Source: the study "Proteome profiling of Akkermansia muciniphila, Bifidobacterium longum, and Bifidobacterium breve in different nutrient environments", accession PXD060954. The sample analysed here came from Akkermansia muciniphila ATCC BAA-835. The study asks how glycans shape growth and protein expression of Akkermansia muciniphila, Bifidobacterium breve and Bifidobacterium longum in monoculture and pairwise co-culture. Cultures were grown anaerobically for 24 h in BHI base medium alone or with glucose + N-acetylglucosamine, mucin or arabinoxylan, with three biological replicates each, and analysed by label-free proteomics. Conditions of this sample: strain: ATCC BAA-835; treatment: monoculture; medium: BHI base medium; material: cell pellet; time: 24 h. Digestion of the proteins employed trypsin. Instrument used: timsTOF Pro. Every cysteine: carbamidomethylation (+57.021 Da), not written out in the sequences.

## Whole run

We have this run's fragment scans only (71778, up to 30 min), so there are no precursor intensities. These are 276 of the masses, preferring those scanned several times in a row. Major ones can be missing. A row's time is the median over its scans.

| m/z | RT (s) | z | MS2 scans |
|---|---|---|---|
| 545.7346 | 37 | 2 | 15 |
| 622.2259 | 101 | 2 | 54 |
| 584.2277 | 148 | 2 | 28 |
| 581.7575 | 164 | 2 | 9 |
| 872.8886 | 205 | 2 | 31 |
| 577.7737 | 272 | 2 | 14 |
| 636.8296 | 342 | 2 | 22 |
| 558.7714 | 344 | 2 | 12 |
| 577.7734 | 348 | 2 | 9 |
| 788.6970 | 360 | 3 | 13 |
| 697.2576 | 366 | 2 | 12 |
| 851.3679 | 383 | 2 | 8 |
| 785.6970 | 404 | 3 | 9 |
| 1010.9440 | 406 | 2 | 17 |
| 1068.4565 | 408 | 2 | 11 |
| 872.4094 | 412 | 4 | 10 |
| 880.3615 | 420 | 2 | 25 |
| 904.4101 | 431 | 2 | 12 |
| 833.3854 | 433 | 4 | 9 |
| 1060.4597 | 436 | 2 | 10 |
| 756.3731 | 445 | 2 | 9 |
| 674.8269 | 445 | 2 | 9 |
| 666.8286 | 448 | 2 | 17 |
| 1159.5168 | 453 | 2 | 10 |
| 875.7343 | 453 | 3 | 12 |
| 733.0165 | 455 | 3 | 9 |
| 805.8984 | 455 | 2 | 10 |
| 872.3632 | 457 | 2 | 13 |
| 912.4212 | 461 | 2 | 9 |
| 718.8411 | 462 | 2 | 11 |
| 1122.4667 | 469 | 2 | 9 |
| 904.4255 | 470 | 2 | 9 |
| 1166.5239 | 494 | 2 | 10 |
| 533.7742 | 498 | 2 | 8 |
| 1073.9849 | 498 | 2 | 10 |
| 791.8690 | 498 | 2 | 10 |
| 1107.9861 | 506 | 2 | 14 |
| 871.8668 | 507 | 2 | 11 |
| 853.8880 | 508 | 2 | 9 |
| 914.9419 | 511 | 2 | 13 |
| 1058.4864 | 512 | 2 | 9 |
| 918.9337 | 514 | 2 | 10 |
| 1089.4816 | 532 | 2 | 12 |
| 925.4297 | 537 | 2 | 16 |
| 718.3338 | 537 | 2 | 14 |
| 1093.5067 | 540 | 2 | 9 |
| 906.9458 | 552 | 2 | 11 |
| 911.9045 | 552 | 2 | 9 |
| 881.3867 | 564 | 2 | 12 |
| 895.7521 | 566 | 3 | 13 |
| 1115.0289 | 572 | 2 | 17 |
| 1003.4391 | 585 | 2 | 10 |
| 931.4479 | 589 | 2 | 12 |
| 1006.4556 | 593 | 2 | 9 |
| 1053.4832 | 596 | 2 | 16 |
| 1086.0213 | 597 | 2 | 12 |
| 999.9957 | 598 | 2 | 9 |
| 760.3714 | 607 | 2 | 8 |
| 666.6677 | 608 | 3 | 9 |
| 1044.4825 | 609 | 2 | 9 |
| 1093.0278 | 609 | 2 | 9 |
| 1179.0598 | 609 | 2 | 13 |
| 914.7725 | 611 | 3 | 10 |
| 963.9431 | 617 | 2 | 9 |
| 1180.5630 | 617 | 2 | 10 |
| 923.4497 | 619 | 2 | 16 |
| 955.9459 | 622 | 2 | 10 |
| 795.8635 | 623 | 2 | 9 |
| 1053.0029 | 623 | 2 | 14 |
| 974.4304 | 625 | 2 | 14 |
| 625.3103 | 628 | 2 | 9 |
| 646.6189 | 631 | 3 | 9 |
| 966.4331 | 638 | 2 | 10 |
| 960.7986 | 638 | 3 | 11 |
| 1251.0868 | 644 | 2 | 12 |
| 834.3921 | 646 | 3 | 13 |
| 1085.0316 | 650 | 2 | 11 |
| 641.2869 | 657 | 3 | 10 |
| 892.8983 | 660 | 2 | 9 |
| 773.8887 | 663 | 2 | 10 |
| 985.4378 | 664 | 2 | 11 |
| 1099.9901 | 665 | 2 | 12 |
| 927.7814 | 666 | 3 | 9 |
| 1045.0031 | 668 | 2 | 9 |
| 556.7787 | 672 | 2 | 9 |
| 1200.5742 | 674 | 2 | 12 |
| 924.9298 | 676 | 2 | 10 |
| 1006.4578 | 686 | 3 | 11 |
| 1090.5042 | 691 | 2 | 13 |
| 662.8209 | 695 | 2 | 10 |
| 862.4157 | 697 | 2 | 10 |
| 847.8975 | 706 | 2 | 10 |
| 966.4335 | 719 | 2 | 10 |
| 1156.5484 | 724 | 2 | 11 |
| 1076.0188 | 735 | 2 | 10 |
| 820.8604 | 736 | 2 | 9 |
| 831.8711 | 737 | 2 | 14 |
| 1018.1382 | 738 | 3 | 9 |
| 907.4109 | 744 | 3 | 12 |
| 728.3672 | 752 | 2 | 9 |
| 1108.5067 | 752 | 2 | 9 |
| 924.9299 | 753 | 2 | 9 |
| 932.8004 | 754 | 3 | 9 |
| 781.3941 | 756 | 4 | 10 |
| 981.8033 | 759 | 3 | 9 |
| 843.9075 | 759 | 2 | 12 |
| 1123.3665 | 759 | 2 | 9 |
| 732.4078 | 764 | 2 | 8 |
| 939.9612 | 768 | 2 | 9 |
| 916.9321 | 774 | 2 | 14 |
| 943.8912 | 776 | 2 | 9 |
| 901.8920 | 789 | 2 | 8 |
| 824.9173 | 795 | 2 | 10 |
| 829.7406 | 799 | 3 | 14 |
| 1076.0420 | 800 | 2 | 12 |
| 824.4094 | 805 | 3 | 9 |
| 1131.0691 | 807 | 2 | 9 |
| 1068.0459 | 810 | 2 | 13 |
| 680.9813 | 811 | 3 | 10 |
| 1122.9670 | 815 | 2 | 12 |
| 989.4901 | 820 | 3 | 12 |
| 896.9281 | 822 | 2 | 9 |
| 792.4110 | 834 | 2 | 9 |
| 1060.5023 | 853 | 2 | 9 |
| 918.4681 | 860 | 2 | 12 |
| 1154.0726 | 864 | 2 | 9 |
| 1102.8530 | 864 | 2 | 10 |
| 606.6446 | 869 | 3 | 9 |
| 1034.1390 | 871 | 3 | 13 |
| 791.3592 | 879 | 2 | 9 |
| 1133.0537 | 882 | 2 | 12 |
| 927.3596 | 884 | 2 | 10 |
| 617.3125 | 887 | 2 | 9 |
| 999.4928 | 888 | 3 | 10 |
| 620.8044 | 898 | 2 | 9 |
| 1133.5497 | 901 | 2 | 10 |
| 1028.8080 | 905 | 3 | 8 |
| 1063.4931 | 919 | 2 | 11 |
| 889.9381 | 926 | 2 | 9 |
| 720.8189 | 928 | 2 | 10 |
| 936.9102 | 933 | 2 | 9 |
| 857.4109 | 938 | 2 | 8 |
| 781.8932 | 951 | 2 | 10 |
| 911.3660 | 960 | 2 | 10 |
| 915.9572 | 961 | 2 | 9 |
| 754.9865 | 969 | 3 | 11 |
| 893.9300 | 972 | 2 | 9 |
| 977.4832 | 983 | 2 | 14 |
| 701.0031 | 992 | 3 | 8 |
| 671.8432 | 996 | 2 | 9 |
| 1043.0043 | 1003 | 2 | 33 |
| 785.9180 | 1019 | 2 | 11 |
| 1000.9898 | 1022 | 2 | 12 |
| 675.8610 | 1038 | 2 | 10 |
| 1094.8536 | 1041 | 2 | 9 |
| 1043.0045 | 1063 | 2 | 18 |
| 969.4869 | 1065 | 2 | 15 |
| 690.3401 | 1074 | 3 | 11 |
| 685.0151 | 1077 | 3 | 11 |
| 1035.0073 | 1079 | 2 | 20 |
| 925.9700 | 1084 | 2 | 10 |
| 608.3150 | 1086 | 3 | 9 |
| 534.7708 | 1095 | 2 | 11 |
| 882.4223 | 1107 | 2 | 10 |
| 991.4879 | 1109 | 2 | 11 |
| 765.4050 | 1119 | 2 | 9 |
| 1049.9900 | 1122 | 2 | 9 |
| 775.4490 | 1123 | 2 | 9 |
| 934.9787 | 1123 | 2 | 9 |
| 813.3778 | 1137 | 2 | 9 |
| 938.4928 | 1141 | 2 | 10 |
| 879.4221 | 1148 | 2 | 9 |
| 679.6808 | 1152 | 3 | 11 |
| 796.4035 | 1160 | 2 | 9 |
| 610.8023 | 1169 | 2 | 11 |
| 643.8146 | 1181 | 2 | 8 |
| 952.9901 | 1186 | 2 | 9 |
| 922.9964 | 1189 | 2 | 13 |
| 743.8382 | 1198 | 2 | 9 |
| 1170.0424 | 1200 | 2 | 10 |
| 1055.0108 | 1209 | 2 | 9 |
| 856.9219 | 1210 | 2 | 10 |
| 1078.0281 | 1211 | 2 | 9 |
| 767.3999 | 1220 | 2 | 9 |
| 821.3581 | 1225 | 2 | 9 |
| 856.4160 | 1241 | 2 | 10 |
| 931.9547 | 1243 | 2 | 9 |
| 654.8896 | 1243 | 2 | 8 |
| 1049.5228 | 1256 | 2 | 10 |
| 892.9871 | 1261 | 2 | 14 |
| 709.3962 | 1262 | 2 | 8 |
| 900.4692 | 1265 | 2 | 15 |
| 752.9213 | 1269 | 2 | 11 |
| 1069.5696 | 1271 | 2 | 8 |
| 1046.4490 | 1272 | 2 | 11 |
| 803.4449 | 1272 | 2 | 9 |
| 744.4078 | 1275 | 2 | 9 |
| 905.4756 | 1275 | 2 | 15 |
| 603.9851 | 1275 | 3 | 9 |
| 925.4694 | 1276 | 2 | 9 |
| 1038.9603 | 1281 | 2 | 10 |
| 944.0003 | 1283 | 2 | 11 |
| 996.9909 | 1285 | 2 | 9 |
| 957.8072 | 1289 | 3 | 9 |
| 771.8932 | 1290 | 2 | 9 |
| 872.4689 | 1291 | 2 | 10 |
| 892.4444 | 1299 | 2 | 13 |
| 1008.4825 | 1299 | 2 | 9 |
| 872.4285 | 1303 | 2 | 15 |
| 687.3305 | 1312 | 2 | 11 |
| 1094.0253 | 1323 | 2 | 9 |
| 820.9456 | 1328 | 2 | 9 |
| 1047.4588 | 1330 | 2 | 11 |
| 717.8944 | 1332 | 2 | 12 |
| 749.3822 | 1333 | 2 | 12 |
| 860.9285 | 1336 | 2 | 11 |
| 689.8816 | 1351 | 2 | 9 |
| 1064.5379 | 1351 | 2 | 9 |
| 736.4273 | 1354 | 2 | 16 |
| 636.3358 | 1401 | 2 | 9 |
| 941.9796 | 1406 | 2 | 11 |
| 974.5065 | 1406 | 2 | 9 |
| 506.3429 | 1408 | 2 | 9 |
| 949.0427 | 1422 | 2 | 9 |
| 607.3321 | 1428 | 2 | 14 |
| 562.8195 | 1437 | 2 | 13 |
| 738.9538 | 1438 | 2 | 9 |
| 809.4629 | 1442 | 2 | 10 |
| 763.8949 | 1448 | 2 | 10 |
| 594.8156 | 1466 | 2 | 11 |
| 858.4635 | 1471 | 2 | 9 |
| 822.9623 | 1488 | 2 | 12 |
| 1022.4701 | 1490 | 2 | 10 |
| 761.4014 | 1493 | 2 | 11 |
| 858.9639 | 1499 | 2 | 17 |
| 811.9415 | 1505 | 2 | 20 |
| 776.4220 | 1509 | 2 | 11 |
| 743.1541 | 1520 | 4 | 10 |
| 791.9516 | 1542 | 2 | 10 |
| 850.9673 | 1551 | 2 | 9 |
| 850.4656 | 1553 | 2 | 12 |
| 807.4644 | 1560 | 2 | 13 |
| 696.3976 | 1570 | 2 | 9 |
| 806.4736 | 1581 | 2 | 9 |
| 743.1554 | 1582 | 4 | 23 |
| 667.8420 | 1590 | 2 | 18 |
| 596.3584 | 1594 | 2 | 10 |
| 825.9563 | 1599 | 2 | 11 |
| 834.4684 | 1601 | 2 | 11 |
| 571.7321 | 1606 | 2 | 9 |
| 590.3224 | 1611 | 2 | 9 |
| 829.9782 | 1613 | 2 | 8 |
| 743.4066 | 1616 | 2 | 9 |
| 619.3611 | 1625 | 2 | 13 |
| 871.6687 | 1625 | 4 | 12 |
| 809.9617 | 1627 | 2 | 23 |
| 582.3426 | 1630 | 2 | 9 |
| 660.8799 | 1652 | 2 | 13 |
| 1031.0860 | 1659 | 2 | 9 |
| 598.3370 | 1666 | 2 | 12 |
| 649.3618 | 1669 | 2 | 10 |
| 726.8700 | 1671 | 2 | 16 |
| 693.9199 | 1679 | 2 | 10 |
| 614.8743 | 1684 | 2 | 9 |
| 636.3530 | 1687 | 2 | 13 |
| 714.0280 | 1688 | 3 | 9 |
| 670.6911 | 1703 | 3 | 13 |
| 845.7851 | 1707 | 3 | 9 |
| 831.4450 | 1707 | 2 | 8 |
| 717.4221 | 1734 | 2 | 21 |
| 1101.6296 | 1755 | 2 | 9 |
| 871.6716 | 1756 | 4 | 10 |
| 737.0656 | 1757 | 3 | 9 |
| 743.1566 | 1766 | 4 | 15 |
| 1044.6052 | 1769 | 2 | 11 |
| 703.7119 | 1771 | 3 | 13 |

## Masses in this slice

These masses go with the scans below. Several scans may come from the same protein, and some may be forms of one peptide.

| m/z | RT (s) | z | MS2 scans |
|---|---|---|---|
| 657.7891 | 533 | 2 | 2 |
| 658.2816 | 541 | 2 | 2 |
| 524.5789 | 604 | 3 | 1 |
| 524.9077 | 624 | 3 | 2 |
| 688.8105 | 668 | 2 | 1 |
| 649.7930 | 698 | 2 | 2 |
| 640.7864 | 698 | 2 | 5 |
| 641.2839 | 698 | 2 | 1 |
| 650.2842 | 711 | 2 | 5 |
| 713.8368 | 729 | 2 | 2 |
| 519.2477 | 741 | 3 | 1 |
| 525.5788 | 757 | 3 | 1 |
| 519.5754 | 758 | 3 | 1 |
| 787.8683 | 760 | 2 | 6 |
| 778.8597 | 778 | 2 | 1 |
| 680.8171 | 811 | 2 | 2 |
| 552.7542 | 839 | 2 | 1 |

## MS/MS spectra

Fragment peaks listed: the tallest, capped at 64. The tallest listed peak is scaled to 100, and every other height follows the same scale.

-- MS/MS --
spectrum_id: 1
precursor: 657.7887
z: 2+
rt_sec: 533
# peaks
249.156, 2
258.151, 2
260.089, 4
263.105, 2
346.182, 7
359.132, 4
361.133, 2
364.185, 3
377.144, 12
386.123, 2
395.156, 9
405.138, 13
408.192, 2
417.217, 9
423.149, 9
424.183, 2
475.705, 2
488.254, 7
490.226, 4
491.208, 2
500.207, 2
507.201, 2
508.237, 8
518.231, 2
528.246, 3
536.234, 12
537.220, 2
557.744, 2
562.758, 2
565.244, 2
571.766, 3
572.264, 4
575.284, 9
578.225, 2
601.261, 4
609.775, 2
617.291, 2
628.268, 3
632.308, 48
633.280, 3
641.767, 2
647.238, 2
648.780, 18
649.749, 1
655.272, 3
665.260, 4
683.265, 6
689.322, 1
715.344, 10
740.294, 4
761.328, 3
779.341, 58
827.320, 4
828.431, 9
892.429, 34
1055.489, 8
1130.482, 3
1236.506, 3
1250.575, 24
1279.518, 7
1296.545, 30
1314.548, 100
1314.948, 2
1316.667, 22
ID: GDSYIM(ox)GSAANGR
Posterior probability: 0.99
Fragment matches:
b3: 260.089
y3: 346.182
internal-SYI: 364.185
a4: 395.156
b4-18: 405.138
y4: 417.217
b4: 423.149
y5: 488.254
a5: 508.237
b5-18: 518.231
y10^2: 528.246
b5: 536.234
y11-18^2: 562.758
y11^2: 571.766
y6: 575.284
y7: 632.308
prec-18^2: 648.780
a6: 655.272
b6-18: 665.260
b6: 683.265
y8-64: 715.344
b7: 740.294
y8-18: 761.328
y8: 779.341
b8: 827.320
y9-64: 828.431
y9: 892.429
y10: 1055.489

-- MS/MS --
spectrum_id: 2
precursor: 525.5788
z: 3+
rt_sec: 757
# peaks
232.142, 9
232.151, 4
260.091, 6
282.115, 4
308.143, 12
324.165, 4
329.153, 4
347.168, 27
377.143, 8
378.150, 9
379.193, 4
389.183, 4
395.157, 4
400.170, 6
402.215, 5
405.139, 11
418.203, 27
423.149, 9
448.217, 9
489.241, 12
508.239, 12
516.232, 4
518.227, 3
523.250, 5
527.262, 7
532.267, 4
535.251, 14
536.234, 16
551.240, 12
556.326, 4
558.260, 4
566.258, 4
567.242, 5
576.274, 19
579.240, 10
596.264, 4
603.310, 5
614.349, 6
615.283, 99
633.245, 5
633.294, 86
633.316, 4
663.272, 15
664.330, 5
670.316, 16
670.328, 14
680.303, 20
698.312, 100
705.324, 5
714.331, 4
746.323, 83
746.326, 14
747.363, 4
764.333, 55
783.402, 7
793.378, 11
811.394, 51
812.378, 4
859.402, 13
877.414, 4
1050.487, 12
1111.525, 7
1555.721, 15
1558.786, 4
ID: FKGDSYIMGSAAN(deam)GR
Posterior probability: 0.98
Fragment matches:
y2: 232.142
y7-18^2: 308.143
y3: 347.168
internal-IMGS: 389.183
y4: 418.203
internal-GDSY: 423.149
b4: 448.217
y5: 489.241
b5-17: 518.227
b5: 535.251
y6-18: 558.260
y6: 576.274
y7-18: 615.283
y7: 633.294
a6: 670.316
b6-18: 680.303
b6: 698.312
y14-18^2: 705.324
y14^2: 714.331
y8-18: 746.326
y8: 764.333
a7: 783.402
b7-18: 793.378
b7: 811.394
y9-18: 859.402
y9: 877.414

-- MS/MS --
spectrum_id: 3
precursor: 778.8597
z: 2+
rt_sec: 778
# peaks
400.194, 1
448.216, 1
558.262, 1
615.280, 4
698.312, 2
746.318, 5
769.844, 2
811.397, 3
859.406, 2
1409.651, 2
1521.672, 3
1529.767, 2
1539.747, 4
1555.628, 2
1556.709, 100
Against scan 2, this peptide measures about 18.01 Da lighter. Recurring here: scan 2's b4, b6 and b7. Moved by the same mass: that scan's y4 to 400.194, y6 to 558.262, y7 to 615.280, y8 to 746.318, y9 to 859.406.
ID: FKGDSYIMGSAAN(-nh3)GR
Posterior probability: 0.70
Fragment matches:
y4: 400.194
b4: 448.216
y6: 558.262
y7: 615.280
b6: 698.312
y8: 746.318
prec-18^2: 769.844
b7: 811.397
y9: 859.406
y14: 1409.651
prec: 1556.709

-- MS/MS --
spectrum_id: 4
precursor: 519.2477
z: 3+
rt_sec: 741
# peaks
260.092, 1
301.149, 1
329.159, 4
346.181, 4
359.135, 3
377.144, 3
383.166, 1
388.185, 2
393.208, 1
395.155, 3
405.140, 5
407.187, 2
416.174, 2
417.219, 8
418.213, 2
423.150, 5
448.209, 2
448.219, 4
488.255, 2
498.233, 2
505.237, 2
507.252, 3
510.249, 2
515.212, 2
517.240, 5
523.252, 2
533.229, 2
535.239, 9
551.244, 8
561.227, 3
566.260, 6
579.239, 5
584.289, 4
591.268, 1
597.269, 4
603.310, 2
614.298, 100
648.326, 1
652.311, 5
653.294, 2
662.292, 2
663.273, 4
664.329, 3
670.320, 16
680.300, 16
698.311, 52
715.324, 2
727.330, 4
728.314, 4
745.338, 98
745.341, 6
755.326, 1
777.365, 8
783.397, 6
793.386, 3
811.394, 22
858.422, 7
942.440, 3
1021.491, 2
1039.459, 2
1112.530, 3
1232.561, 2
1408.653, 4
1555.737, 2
Compared with scan 2, this peptide measures about 18.99 Da lighter. The peaks in common include scan 2's b4, b6 and b7. Shifted by that mass: that scan's y7 to 614.298, y8 to 745.341, y9 to 858.422.
ID: FKGDSYIMGS(-h2o)AANGR
Posterior probability: 0.90
Fragment matches:
internal-KGD: 301.149
y3-17: 329.159
y3: 346.181
y4: 417.219
internal-GDSY: 423.150
b4: 448.219
y5: 488.255
b5-18: 517.240
y7-17: 597.269
y7: 614.298
a6: 670.320
b6-18: 680.300
b6: 698.311
y8-18: 727.330
y8-17: 728.314
y8: 745.341
a7: 783.397
b7-18: 793.386
b7: 811.394
y9: 858.422
b8: 942.440
y10: 1021.491
y14: 1408.653
prec: 1555.737

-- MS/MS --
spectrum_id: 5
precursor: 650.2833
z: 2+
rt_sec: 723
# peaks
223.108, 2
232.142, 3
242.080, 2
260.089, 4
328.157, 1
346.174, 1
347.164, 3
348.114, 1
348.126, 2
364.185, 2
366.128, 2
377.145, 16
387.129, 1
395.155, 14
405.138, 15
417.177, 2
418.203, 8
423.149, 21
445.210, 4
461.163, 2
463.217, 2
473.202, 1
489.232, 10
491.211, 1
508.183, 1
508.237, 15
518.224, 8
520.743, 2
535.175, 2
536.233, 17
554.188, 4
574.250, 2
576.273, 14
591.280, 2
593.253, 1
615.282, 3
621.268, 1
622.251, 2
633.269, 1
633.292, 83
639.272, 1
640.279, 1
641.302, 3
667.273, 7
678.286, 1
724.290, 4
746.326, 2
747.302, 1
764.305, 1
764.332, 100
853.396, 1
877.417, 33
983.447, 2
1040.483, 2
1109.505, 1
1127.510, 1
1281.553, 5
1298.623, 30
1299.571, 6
Compared with scan 2, the neutral mass is about 275.16 Da lighter. Shared peaks include that scan's y2, y3, y4, y6, y7, y8 and y9. Shifted by that mass: that scan's b5 to 260.089 (b3 here), b6 to 423.149 (b4 here), b7 to 536.233 (b5 here).
ID: GDSYIMGSAAN(deam)GR
Posterior probability: 0.98
Fragment matches:
y2: 232.142
b3: 260.089
internal-SYI-18: 346.174
y3: 347.164
internal-SYI: 364.185
internal-DSY: 366.128
a4: 395.155
b4-18: 405.138
y4: 418.203
b4: 423.149
a5: 508.237
b5-18: 518.224
y10^2: 520.743
b5: 536.233
y6: 576.273
y7-18: 615.282
y7: 633.292
b6: 667.273
b7: 724.290
y8-18: 746.326
y8-17: 747.302
y8: 764.332
y9: 877.417
y10: 1040.483
y11-18: 1109.505
y11: 1127.510

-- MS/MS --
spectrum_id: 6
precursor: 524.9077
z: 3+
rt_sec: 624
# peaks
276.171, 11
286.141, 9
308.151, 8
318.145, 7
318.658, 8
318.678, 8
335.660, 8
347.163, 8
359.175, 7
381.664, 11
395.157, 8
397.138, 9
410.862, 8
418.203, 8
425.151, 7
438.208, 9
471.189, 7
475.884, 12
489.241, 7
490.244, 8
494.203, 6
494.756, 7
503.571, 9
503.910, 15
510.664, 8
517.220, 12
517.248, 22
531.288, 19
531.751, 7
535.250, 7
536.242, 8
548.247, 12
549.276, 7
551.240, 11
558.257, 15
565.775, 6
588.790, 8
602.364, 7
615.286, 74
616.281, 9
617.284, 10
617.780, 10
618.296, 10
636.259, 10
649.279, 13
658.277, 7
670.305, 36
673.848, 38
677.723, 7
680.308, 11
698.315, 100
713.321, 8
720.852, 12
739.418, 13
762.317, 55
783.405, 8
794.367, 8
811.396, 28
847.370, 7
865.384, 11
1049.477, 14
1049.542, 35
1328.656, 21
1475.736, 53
Against scan 2, the neutral mass is about 2.01 Da lighter. The peaks in common include that scan's b5, b6 and b7. Shifted by that mass, divided by the ion's charge: that scan's y8 to 762.317, y14^2 to 713.321.
ID: FKGDSYIM(ox)GSAAN(-nh3)GR
Posterior probability: 0.70
Fragment matches:
b2: 276.171
y7^2: 308.151
y8^2: 381.664
y9^2: 438.208
y14^3: 475.884
b5-18: 517.248
b5: 535.250
y6: 558.257
y7: 615.286
y13^2: 649.279
b6-18: 680.308
b6: 698.315
y14^2: 713.321
y8: 762.317
a7: 783.405
b7-17: 794.367
b7: 811.396

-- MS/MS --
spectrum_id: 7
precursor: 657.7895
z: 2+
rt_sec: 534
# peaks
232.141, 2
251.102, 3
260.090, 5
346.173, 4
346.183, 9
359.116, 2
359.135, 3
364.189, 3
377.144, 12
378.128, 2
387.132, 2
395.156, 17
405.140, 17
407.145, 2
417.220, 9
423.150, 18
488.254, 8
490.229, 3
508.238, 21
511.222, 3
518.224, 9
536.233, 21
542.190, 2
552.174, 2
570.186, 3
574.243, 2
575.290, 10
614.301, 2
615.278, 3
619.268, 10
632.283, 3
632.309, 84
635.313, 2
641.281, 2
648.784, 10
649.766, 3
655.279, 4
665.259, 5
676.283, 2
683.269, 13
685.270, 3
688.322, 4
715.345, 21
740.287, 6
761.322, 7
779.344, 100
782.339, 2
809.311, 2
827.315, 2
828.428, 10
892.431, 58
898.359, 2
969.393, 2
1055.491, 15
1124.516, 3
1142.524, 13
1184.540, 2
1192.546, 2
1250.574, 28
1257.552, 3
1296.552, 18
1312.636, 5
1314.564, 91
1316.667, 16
The same precursor as scan 1 and at about the same time. Recurring here: that scan's y3, y4, y5, y6, y7, y8, y9 and y10.
ID: GDSYIM(ox)GSAANGR
Posterior probability: 0.99
Fragment matches:
y2: 232.141
internal-SY: 251.102
b3: 260.090
internal-SYI-18: 346.173
y3: 346.183
internal-SYI: 364.189
a4: 395.156
b4-18: 405.140
y4: 417.220
b4: 423.150
y5: 488.254
a5: 508.238
internal-SYIM(ox): 511.222
b5-18: 518.224
b5: 536.233
y6: 575.290
y7-18: 614.301
y7-17: 615.278
b6-64: 619.268
y7: 632.309
prec-18^2: 648.784
b6-18: 665.259
b6: 683.269
y8-64: 715.345
b7: 740.287
y8: 779.344
b8-18: 809.311
b8: 827.315
y9-64: 828.428
y9: 892.431
b9: 898.359
b10: 969.393
y10: 1055.491
y11-18: 1124.516
y11: 1142.524
y12: 1257.552
prec: 1314.564

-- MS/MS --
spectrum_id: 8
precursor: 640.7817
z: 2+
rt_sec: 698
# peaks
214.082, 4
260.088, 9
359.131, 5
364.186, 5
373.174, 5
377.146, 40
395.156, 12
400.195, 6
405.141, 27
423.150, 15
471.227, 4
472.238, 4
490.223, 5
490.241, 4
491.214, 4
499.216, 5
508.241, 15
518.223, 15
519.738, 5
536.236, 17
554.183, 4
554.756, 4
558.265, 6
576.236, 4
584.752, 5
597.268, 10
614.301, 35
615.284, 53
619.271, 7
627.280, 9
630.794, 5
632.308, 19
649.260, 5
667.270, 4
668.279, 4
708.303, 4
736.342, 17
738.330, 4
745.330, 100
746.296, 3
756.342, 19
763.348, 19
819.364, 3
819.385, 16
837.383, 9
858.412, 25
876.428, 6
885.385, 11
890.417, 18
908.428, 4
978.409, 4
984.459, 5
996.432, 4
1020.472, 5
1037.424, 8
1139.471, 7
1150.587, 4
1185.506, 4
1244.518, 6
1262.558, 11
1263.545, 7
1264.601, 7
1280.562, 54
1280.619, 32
ID: GDSYIMGS(-h2o)AANGR
Posterior probability: 0.35
Fragment matches:
b3: 260.088
internal-SYI: 364.186
y8^2: 373.174
a4: 395.156
y4-17: 400.195
b4-18: 405.141
b4: 423.150
y5-17: 471.227
a5: 508.241
b5-18: 518.223
b5: 536.236
y11^2: 554.756
y7-17: 597.268
y7: 614.301
b6-18: 649.260
b6: 667.270
y8: 745.330
y9: 858.412
prec: 1280.562

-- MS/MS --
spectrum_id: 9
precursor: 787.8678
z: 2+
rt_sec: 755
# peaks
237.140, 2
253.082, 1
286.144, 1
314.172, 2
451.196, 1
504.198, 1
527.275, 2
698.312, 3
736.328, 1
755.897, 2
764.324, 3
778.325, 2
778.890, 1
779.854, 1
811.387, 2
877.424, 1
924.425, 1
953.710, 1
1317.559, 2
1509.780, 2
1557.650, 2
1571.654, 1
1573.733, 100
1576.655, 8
ID: FKGDSYIMGSAAN(deam)GR
Posterior probability: 0.40
Fragment matches:
b6: 698.312
y8: 764.324
b7: 811.387
y9: 877.424
b8-18: 924.425

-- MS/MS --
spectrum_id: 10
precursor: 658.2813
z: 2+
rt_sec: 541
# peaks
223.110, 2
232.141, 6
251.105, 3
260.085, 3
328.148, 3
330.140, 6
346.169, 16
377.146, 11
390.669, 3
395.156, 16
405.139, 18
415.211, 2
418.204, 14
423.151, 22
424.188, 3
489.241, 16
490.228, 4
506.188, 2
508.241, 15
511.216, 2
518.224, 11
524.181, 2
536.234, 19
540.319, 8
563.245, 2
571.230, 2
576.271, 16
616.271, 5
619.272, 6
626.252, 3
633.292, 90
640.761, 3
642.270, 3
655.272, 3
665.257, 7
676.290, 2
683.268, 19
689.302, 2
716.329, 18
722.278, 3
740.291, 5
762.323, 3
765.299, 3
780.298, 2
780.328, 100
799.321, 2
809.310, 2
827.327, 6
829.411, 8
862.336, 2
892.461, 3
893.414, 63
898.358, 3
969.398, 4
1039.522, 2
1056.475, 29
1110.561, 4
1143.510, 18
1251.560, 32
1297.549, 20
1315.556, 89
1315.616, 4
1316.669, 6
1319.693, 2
Compared with scan 7, the neutral mass is about 0.98 Da heavier. Recurring here: that scan's b4, b5, b6, b7, b8, b9, b10 and y2. Moved by the same mass: scan 7's y4 to 418.204, y5 to 489.241, y6 to 576.271, y7 to 633.292, y8 to 780.328.
ID: GDSYIM(ox)GSAAN(deam)GR
Posterior probability: 0.99
Fragment matches:
y2: 232.141
internal-SY: 251.105
b3: 260.085
y3-17: 330.140
y8^2: 390.669
a4: 395.156
b4-18: 405.139
y4: 418.204
b4: 423.151
internal-YIM(ox): 424.188
y5: 489.241
a5: 508.241
b5-18: 518.224
b5: 536.234
y6: 576.271
y7-17: 616.271
b6-64: 619.272
y7: 633.292
a6: 655.272
b6-18: 665.257
b7-64: 676.290
b6: 683.268
y8-64: 716.329
b7-18: 722.278
b7: 740.291
y8-18: 762.323
y8: 780.328
b8-18: 809.310
b8: 827.327
y9-64: 829.411
y9: 893.414
b9: 898.358
b10: 969.398
y10: 1056.475
y11: 1143.510
prec: 1315.556

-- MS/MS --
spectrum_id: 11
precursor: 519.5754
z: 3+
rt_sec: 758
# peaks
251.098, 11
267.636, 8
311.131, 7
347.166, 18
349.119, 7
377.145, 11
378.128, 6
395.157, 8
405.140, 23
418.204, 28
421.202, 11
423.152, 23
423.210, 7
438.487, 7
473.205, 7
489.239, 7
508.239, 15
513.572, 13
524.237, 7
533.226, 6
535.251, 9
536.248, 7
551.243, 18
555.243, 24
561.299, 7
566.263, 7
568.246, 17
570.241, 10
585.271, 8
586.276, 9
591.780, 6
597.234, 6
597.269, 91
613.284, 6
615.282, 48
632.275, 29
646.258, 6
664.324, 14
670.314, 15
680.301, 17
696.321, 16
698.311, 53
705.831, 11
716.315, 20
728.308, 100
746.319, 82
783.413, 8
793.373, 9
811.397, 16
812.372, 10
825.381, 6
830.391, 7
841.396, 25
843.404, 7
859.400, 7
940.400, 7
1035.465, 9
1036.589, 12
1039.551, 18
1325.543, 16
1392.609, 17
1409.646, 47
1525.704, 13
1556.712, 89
ID: FKGDSYIMGSAAN(-nh3)GR
Posterior probability: 0.35
Fragment matches:
y9-18^2: 421.202
internal-GDSY: 423.152
prec-18^3: 513.572
b5: 535.251
y7-18: 597.269
y7: 615.282
y13-18^2: 632.275
a6: 670.314
b6-18: 680.301
y14-18^2: 696.321
b6: 698.311
y8-18: 728.308
y8: 746.319
b7: 811.397
y9-18: 841.396
y9: 859.400
y14-17: 1392.609
y14: 1409.646
prec: 1556.712

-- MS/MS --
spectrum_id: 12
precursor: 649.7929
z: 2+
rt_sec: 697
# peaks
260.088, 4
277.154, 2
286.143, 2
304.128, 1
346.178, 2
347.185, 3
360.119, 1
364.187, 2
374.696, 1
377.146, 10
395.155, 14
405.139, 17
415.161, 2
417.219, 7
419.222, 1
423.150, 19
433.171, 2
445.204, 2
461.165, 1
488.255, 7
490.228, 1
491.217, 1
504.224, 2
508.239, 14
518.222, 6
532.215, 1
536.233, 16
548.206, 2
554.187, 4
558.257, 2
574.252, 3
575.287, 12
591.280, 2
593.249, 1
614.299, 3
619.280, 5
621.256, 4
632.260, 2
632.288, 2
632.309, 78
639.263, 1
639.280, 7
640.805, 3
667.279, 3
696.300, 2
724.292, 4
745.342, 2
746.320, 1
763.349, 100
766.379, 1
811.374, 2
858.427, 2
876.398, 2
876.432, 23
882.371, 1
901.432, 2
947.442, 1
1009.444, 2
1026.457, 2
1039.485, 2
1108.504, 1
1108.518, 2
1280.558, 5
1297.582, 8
Compared with scan 5, the neutral mass is about 0.98 Da lighter. Shared peaks include that scan's b3, b4, b5, b6 and b7. Moved by the same mass: that scan's y3 to 346.178, y4 to 417.219, y6 to 575.287, y7 to 632.309, y8 to 763.349.
ID: GDSYIMGSAANGR
Posterior probability: 0.99
Fragment matches:
b3: 260.088
internal-YI: 277.154
y3: 346.178
internal-SYI: 364.187
a4: 395.155
b4-18: 405.139
y4: 417.219
b4: 423.150
y5: 488.255
a5: 508.239
b5-18: 518.222
b5: 536.233
y6-17: 558.257
y6: 575.287
y7-18: 614.299
y7: 632.309
a6: 639.280
b6: 667.279
a7: 696.300
b7: 724.292
y8-18: 745.342
y8-17: 746.320
y8: 763.349
y9-18: 858.427
y9: 876.432
b9: 882.371
y10: 1039.485
y11-18: 1108.518

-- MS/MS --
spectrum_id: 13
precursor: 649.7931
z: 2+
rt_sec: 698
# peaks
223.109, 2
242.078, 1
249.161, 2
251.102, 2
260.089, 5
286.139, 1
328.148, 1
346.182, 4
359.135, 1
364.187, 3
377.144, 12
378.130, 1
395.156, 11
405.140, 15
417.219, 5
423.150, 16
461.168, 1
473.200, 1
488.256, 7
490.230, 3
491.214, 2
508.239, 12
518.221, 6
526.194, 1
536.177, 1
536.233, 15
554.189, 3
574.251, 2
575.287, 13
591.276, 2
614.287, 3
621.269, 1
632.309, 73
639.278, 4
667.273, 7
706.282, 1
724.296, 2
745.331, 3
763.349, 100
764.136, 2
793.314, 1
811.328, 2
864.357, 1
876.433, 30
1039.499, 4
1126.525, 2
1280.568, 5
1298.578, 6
The same precursor as scan 12 and at about the same time. Shared peaks include that scan's y3, y4, y5, y6, y7, y8, y9 and y10.
ID: GDSYIMGSAANGR
Posterior probability: 0.99
Fragment matches:
internal-SY-28: 223.109
b3-18: 242.078
internal-SY: 251.102
b3: 260.089
y3: 346.182
internal-SYI: 364.187
a4: 395.156
b4-18: 405.140
y4: 417.219
b4: 423.150
y5: 488.256
a5: 508.239
b5-18: 518.221
b5: 536.233
y6: 575.287
y7: 632.309
a6: 639.278
b6: 667.273
b7-18: 706.282
b7: 724.296
y8-18: 745.331
y8: 763.349
b8-18: 793.314
b8: 811.328
b9-18: 864.357
y9: 876.433
y10: 1039.499
y11: 1126.525
prec: 1298.578

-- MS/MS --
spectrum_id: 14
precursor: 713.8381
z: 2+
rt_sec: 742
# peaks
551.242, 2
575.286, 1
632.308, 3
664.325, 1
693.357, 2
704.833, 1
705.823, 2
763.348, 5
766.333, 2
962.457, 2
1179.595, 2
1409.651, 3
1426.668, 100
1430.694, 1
Compared with scan 13, this peptide measures about 128.09 Da heavier. Shared peaks include scan 13's y6, y7 and y8. Shifted by that mass: scan 13's b4 to 551.242 (b5 here), b5 to 664.325 (b6 here).
ID: KGDSYIMGSAANGR
Posterior probability: 0.90
Fragment matches:
b5: 551.242
y6: 575.286
y7: 632.308
b6: 664.325
prec-18^2: 704.833
y8: 763.348
prec: 1426.668

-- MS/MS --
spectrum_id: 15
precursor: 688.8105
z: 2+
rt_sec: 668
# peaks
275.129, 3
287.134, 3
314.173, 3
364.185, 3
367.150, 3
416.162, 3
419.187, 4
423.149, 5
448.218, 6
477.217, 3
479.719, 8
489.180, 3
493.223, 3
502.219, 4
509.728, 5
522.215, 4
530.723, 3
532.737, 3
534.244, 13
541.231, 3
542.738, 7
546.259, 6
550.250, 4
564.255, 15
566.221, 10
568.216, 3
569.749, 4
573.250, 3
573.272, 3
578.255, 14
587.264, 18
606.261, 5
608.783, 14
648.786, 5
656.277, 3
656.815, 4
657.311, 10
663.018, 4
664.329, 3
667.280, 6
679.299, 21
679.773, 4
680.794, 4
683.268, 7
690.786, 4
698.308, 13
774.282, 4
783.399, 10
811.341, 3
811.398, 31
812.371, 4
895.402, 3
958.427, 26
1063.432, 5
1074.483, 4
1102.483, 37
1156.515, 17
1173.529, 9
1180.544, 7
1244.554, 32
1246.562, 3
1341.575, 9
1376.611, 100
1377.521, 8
Against scan 4, this peptide measures about 179.11 Da lighter. The peaks in common include scan 4's b4, b6 and b7. Shifted by that mass: scan 4's y8 to 566.221 (y6 here), y9 to 679.299 (y7 here).
ID: FKGDSYIM(ox)GSAAN
Posterior probability: 0.99
Fragment matches:
internal-GSAA: 287.134
internal-SYI: 364.185
y5: 419.187
internal-GDSY: 423.149
b4: 448.218
b8^2: 479.719
b10-18^2: 542.738
y6: 566.221
b11-18^2: 578.255
b11^2: 587.264
y12-18^2: 606.261
y7: 679.299
b6: 698.308
a7: 783.399
b7: 811.398
b8: 958.427
a10: 1074.483
b10: 1102.483
b11: 1173.529
b12: 1244.554
prec: 1376.611

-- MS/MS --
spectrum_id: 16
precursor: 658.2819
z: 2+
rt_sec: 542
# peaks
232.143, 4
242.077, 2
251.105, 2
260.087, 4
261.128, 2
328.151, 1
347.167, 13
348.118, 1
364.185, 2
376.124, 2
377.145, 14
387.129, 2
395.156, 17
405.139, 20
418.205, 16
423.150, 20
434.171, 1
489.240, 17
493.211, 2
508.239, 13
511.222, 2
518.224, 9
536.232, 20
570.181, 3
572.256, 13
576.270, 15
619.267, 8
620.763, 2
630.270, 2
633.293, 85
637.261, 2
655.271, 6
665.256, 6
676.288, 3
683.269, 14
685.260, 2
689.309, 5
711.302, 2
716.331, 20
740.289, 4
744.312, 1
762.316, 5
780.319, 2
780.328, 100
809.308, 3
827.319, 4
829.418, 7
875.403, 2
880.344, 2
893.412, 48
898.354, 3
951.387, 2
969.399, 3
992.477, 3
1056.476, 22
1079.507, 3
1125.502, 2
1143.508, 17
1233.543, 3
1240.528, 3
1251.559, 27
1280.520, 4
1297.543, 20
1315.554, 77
The same precursor as scan 10 and at about the same time. Recurring here: that scan's y4, y5, y6, y7, y8, y9, y10 and y11.
ID: GDSYIM(ox)GSAAN(deam)GR
Posterior probability: 0.99
Fragment matches:
y2: 232.143
b3-18: 242.077
b3: 260.087
internal-IM(ox): 261.128
y3: 347.167
internal-SYI: 364.185
a4: 395.156
b4-18: 405.139
y4: 418.205
b4: 423.150
y5: 489.240
a5: 508.239
internal-SYIM(ox): 511.222
b5-18: 518.224
b5: 536.232
y11^2: 572.256
y6: 576.270
b6-64: 619.267
y12-18^2: 620.763
y7: 633.293
a6: 655.271
b6-18: 665.256
b7-64: 676.288
b6: 683.269
y8-64: 716.331
b7: 740.289
y8-18: 762.316
y8: 780.328
b8-18: 809.308
b8: 827.319
y9-64: 829.418
y9-18: 875.403
b9-18: 880.344
y9: 893.412
b9: 898.354
b10-18: 951.387
b10: 969.399
y10-64: 992.477
y10: 1056.476
y11-64: 1079.507
y11-18: 1125.502
y11: 1143.508
y12-18: 1240.528
prec: 1315.554

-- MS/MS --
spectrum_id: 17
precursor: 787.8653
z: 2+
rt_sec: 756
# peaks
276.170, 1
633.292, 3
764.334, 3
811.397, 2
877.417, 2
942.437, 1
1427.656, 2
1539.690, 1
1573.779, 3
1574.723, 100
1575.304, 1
The same neutral mass as scan 2, in a different charge state and at about the same time. Shared peaks include that scan's b7, y7, y8 and y9.
ID: FKGDSYIMGSAAN(deam)GR
Posterior probability: 0.75
Fragment matches:
b2: 276.170
y7: 633.292
y8: 764.334
b7: 811.397
y9: 877.417
b8: 942.437
y14: 1427.656
prec: 1574.723

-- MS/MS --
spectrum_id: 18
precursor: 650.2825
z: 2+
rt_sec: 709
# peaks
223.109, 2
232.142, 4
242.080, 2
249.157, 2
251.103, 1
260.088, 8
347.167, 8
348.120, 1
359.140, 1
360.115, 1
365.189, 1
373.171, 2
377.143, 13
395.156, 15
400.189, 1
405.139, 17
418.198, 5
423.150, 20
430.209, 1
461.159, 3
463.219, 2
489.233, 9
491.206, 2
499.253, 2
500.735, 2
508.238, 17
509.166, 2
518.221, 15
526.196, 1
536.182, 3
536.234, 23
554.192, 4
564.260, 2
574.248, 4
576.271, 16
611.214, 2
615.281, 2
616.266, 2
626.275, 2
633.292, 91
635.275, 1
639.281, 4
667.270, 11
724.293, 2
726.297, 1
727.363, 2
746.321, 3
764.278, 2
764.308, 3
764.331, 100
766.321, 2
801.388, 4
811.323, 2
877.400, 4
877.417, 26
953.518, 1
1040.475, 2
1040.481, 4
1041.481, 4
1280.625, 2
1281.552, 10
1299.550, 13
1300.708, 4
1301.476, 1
Same precursor as scan 5 and at about the same time. Recurring here: scan 5's y2, y3, y4, y6, y7, y8, y9 and y10.
ID: GDSYIMGSAAN(deam)GR
Posterior probability: 0.99
Fragment matches:
y2: 232.142
b3-18: 242.080
internal-SY: 251.103
b3: 260.088
y3: 347.167
a4: 395.156
y4-18: 400.189
b4-18: 405.139
y4: 418.198
b4: 423.150
y9-18^2: 430.209
y5: 489.233
a5: 508.238
b5-18: 518.221
b5: 536.234
y11^2: 564.260
y6: 576.271
y7-18: 615.281
y7-17: 616.266
y7: 633.292
a6: 639.281
b6: 667.270
b7: 724.293
y8-18: 746.321
y8: 764.331
b8: 811.323
y9: 877.417
y10: 1040.481
y10 iso1: 1041.481
prec: 1299.550

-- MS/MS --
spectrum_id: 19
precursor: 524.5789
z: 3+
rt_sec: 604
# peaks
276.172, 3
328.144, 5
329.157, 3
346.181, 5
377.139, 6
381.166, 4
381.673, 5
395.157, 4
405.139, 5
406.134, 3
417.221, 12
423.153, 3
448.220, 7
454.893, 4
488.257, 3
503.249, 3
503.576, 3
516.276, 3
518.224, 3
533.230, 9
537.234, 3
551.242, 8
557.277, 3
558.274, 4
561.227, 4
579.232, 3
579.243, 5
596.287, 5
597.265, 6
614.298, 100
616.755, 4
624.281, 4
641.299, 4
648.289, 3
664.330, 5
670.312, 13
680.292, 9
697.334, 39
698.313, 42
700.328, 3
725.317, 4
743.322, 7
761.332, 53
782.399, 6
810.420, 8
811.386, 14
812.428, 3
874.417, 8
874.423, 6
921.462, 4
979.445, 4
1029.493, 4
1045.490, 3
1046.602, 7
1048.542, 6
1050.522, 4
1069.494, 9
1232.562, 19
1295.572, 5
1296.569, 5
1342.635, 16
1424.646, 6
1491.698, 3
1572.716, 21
Against scan 4, the neutral mass is about 15.99 Da heavier. Recurring here: that scan's b4, b6, b7, y3, y4, y5 and y7. Moved by the same mass: scan 4's y8 to 761.332, y9 to 874.417, y14 to 1424.646.
ID: FKGDSYIM(ox)GS(-h2o)AANGR
Posterior probability: 0.90
Fragment matches:
b2: 276.172
y3-17: 329.157
y3: 346.181
y8^2: 381.166
y4: 417.221
internal-GDSY: 423.153
b4: 448.220
y5: 488.257
prec-64^3: 503.249
b5-17: 518.224
y6: 557.277
y7-18: 596.287
y7-17: 597.265
y7: 614.298
b6-18: 680.292
y8-64: 697.334
b6: 698.313
y8-18: 743.322
y8: 761.332
y9-64: 810.420
b7: 811.386
y9: 874.417
y13-64: 1232.562
y13: 1296.569
y14: 1424.646

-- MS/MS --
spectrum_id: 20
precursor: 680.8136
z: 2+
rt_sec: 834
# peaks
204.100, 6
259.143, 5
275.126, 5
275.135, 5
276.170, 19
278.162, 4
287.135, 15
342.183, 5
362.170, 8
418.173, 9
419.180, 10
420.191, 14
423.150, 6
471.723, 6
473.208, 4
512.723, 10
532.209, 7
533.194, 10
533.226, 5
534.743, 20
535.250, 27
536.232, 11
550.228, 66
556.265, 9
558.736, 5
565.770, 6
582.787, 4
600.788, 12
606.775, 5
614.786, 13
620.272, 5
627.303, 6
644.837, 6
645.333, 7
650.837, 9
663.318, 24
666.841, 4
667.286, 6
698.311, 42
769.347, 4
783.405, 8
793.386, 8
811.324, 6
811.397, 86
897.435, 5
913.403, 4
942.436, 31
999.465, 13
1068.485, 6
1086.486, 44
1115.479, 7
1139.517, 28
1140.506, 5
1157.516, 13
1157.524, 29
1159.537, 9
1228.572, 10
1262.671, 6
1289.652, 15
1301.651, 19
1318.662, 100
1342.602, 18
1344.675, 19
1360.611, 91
Relative to scan 15, the neutral mass is about 15.99 Da lighter. The peaks in common include that scan's b6 and b7. Shifted by that mass, divided by the ion's charge: that scan's b8 to 942.436, b8^2 to 471.723, b10 to 1086.486, b11 to 1157.524, b12 to 1228.572.
ID: FKGDSYIMGSAAN
Posterior probability: 0.99
Fragment matches:
y2: 204.100
b2-17: 259.143
y3: 275.135
b2: 276.170
internal-GSAA: 287.135
y4: 362.170
internal-GDSY: 423.150
b8^2: 471.723
y6-18: 532.209
y6-17: 533.194
b10-18^2: 534.743
b5: 535.250
y6: 550.228
b12^2: 614.786
y7: 663.318
b6: 698.311
a7: 783.405
b7-18: 793.386
b7: 811.397
y9: 913.403
b8: 942.436
b9: 999.465
b10-18: 1068.485
b10: 1086.486
b11-18: 1139.517
b11-17: 1140.506
b11: 1157.524
b12: 1228.572
prec: 1360.611

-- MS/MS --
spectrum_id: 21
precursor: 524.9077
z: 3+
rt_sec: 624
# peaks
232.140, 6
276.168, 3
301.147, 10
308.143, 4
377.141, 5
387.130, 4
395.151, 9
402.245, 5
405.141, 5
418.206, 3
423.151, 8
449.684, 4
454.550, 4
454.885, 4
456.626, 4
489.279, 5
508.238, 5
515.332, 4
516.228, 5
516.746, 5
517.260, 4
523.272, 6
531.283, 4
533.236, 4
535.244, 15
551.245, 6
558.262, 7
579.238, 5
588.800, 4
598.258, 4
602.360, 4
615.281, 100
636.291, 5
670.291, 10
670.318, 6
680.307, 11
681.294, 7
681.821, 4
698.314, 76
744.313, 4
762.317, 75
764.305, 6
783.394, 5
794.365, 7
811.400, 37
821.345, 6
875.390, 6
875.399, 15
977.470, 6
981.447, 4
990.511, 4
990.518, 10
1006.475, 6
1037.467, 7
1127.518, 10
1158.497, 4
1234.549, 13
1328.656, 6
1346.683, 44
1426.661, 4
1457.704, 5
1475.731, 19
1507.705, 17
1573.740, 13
Against scan 19, the neutral mass is about 0.99 Da heavier. Recurring here: scan 19's b2, b6 and b7. Moved by the same mass: scan 19's y6 to 558.262, y7 to 615.281, y8 to 762.317, y9 to 875.399.
ID: FKGDSYIM(ox)GSAAN(-nh3)GR
Posterior probability: 0.70
Fragment matches:
y2: 232.140
b2: 276.168
internal-KGD: 301.147
y7^2: 308.143
internal-GDSY: 423.151
b9^2: 508.238
b5: 535.244
y6: 558.262
y7-17: 598.258
y7: 615.281
a6: 670.318
b6-18: 680.307
b6-17: 681.294
b6: 698.314
y8-18: 744.313
y8: 762.317
b7-17: 794.365
b7: 811.400
y9: 875.399

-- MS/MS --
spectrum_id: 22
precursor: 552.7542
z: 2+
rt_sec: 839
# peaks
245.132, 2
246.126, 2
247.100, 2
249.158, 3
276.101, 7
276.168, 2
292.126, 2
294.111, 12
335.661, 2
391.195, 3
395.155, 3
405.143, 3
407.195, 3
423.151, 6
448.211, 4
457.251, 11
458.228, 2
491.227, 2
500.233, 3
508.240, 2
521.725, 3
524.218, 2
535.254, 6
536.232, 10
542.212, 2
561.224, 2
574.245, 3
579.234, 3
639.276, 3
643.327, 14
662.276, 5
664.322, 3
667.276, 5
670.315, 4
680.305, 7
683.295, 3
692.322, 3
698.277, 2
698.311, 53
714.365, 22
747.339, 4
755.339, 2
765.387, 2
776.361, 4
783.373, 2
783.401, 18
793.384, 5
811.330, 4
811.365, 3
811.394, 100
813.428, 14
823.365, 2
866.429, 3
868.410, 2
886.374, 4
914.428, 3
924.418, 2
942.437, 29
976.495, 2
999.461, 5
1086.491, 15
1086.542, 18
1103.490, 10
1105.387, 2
Compared with scan 20, the neutral mass is about 256.12 Da lighter. Shared peaks include that scan's b2, b5, b6, b7, b8 and b9. Moved by the same mass: that scan's y6 to 294.111 (y3 here), y7 to 407.195 (y4 here).
ID: FKGDSYIMGS
Posterior probability: 0.99
Fragment matches:
internal-IM: 245.132
y3-18: 276.101
b2: 276.168
y3: 294.111
y4: 407.195
internal-GDSY: 423.151
b4: 448.211
b9-18^2: 491.227
b9^2: 500.233
b5: 535.254
y6-18: 639.276
a6: 670.315
b6-18: 680.305
b6: 698.311
a7: 783.401
b7-18: 793.384
y8-18: 811.330
b7: 811.394
b8-18: 924.418
b8: 942.437
b9: 999.461

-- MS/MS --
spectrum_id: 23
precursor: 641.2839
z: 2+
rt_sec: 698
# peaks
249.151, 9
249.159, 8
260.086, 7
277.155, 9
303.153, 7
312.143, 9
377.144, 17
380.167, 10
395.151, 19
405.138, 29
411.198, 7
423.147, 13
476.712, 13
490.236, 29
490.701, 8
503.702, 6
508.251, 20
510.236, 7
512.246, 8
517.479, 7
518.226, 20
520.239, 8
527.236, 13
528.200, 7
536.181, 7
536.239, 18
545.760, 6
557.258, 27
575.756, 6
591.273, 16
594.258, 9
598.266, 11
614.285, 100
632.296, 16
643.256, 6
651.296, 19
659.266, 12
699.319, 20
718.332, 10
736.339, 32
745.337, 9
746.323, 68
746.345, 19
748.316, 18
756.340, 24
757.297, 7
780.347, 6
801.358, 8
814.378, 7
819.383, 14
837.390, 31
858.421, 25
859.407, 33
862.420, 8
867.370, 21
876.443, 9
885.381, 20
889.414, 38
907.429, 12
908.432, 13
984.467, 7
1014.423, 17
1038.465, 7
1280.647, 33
ID: GDSYIMGSAAN(-nh3)GR
Posterior probability: 0.30
Fragment matches:
b3: 260.086
b4-18: 405.138
b4: 423.147
b5-18: 518.226
b5: 536.239
y7-17: 598.266
y8: 746.323
y9: 859.407

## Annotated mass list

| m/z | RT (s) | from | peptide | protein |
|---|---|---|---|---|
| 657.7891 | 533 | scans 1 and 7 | GDSYIM(ox)GSAANGR | Outer membrane autotransporter barrel domain protein (B2UPY9) |
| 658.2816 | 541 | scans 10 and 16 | GDSYIM(ox)GSAAN(deam)GR | Outer membrane autotransporter barrel domain protein (B2UPY9) |
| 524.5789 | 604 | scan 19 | FKGDSYIM(ox)GS(-h2o)AANGR | Outer membrane autotransporter barrel domain protein (B2UPY9) |
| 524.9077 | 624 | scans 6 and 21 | FKGDSYIM(ox)GSAAN(-nh3)GR (uncertain) | Outer membrane autotransporter barrel domain protein (B2UPY9), if the peptide is right |
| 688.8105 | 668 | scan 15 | FKGDSYIM(ox)GSAAN | Outer membrane autotransporter barrel domain protein (B2UPY9) |
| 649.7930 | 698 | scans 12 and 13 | GDSYIMGSAANGR | Outer membrane autotransporter barrel domain protein (B2UPY9) |
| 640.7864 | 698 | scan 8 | GDSYIMGS(-h2o)AANGR (only a guess) | Outer membrane autotransporter barrel domain protein (B2UPY9), if the peptide is right |
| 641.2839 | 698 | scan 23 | GDSYIMGSAAN(-nh3)GR (only a guess) | Outer membrane autotransporter barrel domain protein (B2UPY9), if the peptide is right |
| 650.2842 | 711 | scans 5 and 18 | GDSYIMGSAAN(deam)GR | Outer membrane autotransporter barrel domain protein (B2UPY9) |
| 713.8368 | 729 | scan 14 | KGDSYIMGSAANGR | Outer membrane autotransporter barrel domain protein (B2UPY9) |
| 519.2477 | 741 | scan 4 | FKGDSYIMGS(-h2o)AANGR | Outer membrane autotransporter barrel domain protein (B2UPY9) |
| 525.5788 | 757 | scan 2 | FKGDSYIMGSAAN(deam)GR | Outer membrane autotransporter barrel domain protein (B2UPY9) |
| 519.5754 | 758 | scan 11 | FKGDSYIMGSAAN(-nh3)GR (only a guess) | Outer membrane autotransporter barrel domain protein (B2UPY9), if the peptide is right |
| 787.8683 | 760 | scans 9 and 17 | FKGDSYIMGSAAN(deam)GR (uncertain) | Outer membrane autotransporter barrel domain protein (B2UPY9), if the peptide is right |
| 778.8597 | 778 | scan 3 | FKGDSYIMGSAAN(-nh3)GR (uncertain) | Outer membrane autotransporter barrel domain protein (B2UPY9), if the peptide is right |
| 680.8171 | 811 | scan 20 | FKGDSYIMGSAAN | Outer membrane autotransporter barrel domain protein (B2UPY9) |
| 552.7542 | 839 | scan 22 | FKGDSYIMGS | Outer membrane autotransporter barrel domain protein (B2UPY9) |

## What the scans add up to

- Scans 1, 2, 4, 5, 7, 10, 12, 13, 14, 15, 16, 18, 19, 20 and 22: 5 peptides of Outer membrane autotransporter barrel domain protein (Amuc_0687, B2UPY9). These scans cover residues 870-884 of its 1044 residues. Scans 3, 6, 8, 9, 11, 17, 21 and 23 may belong here too.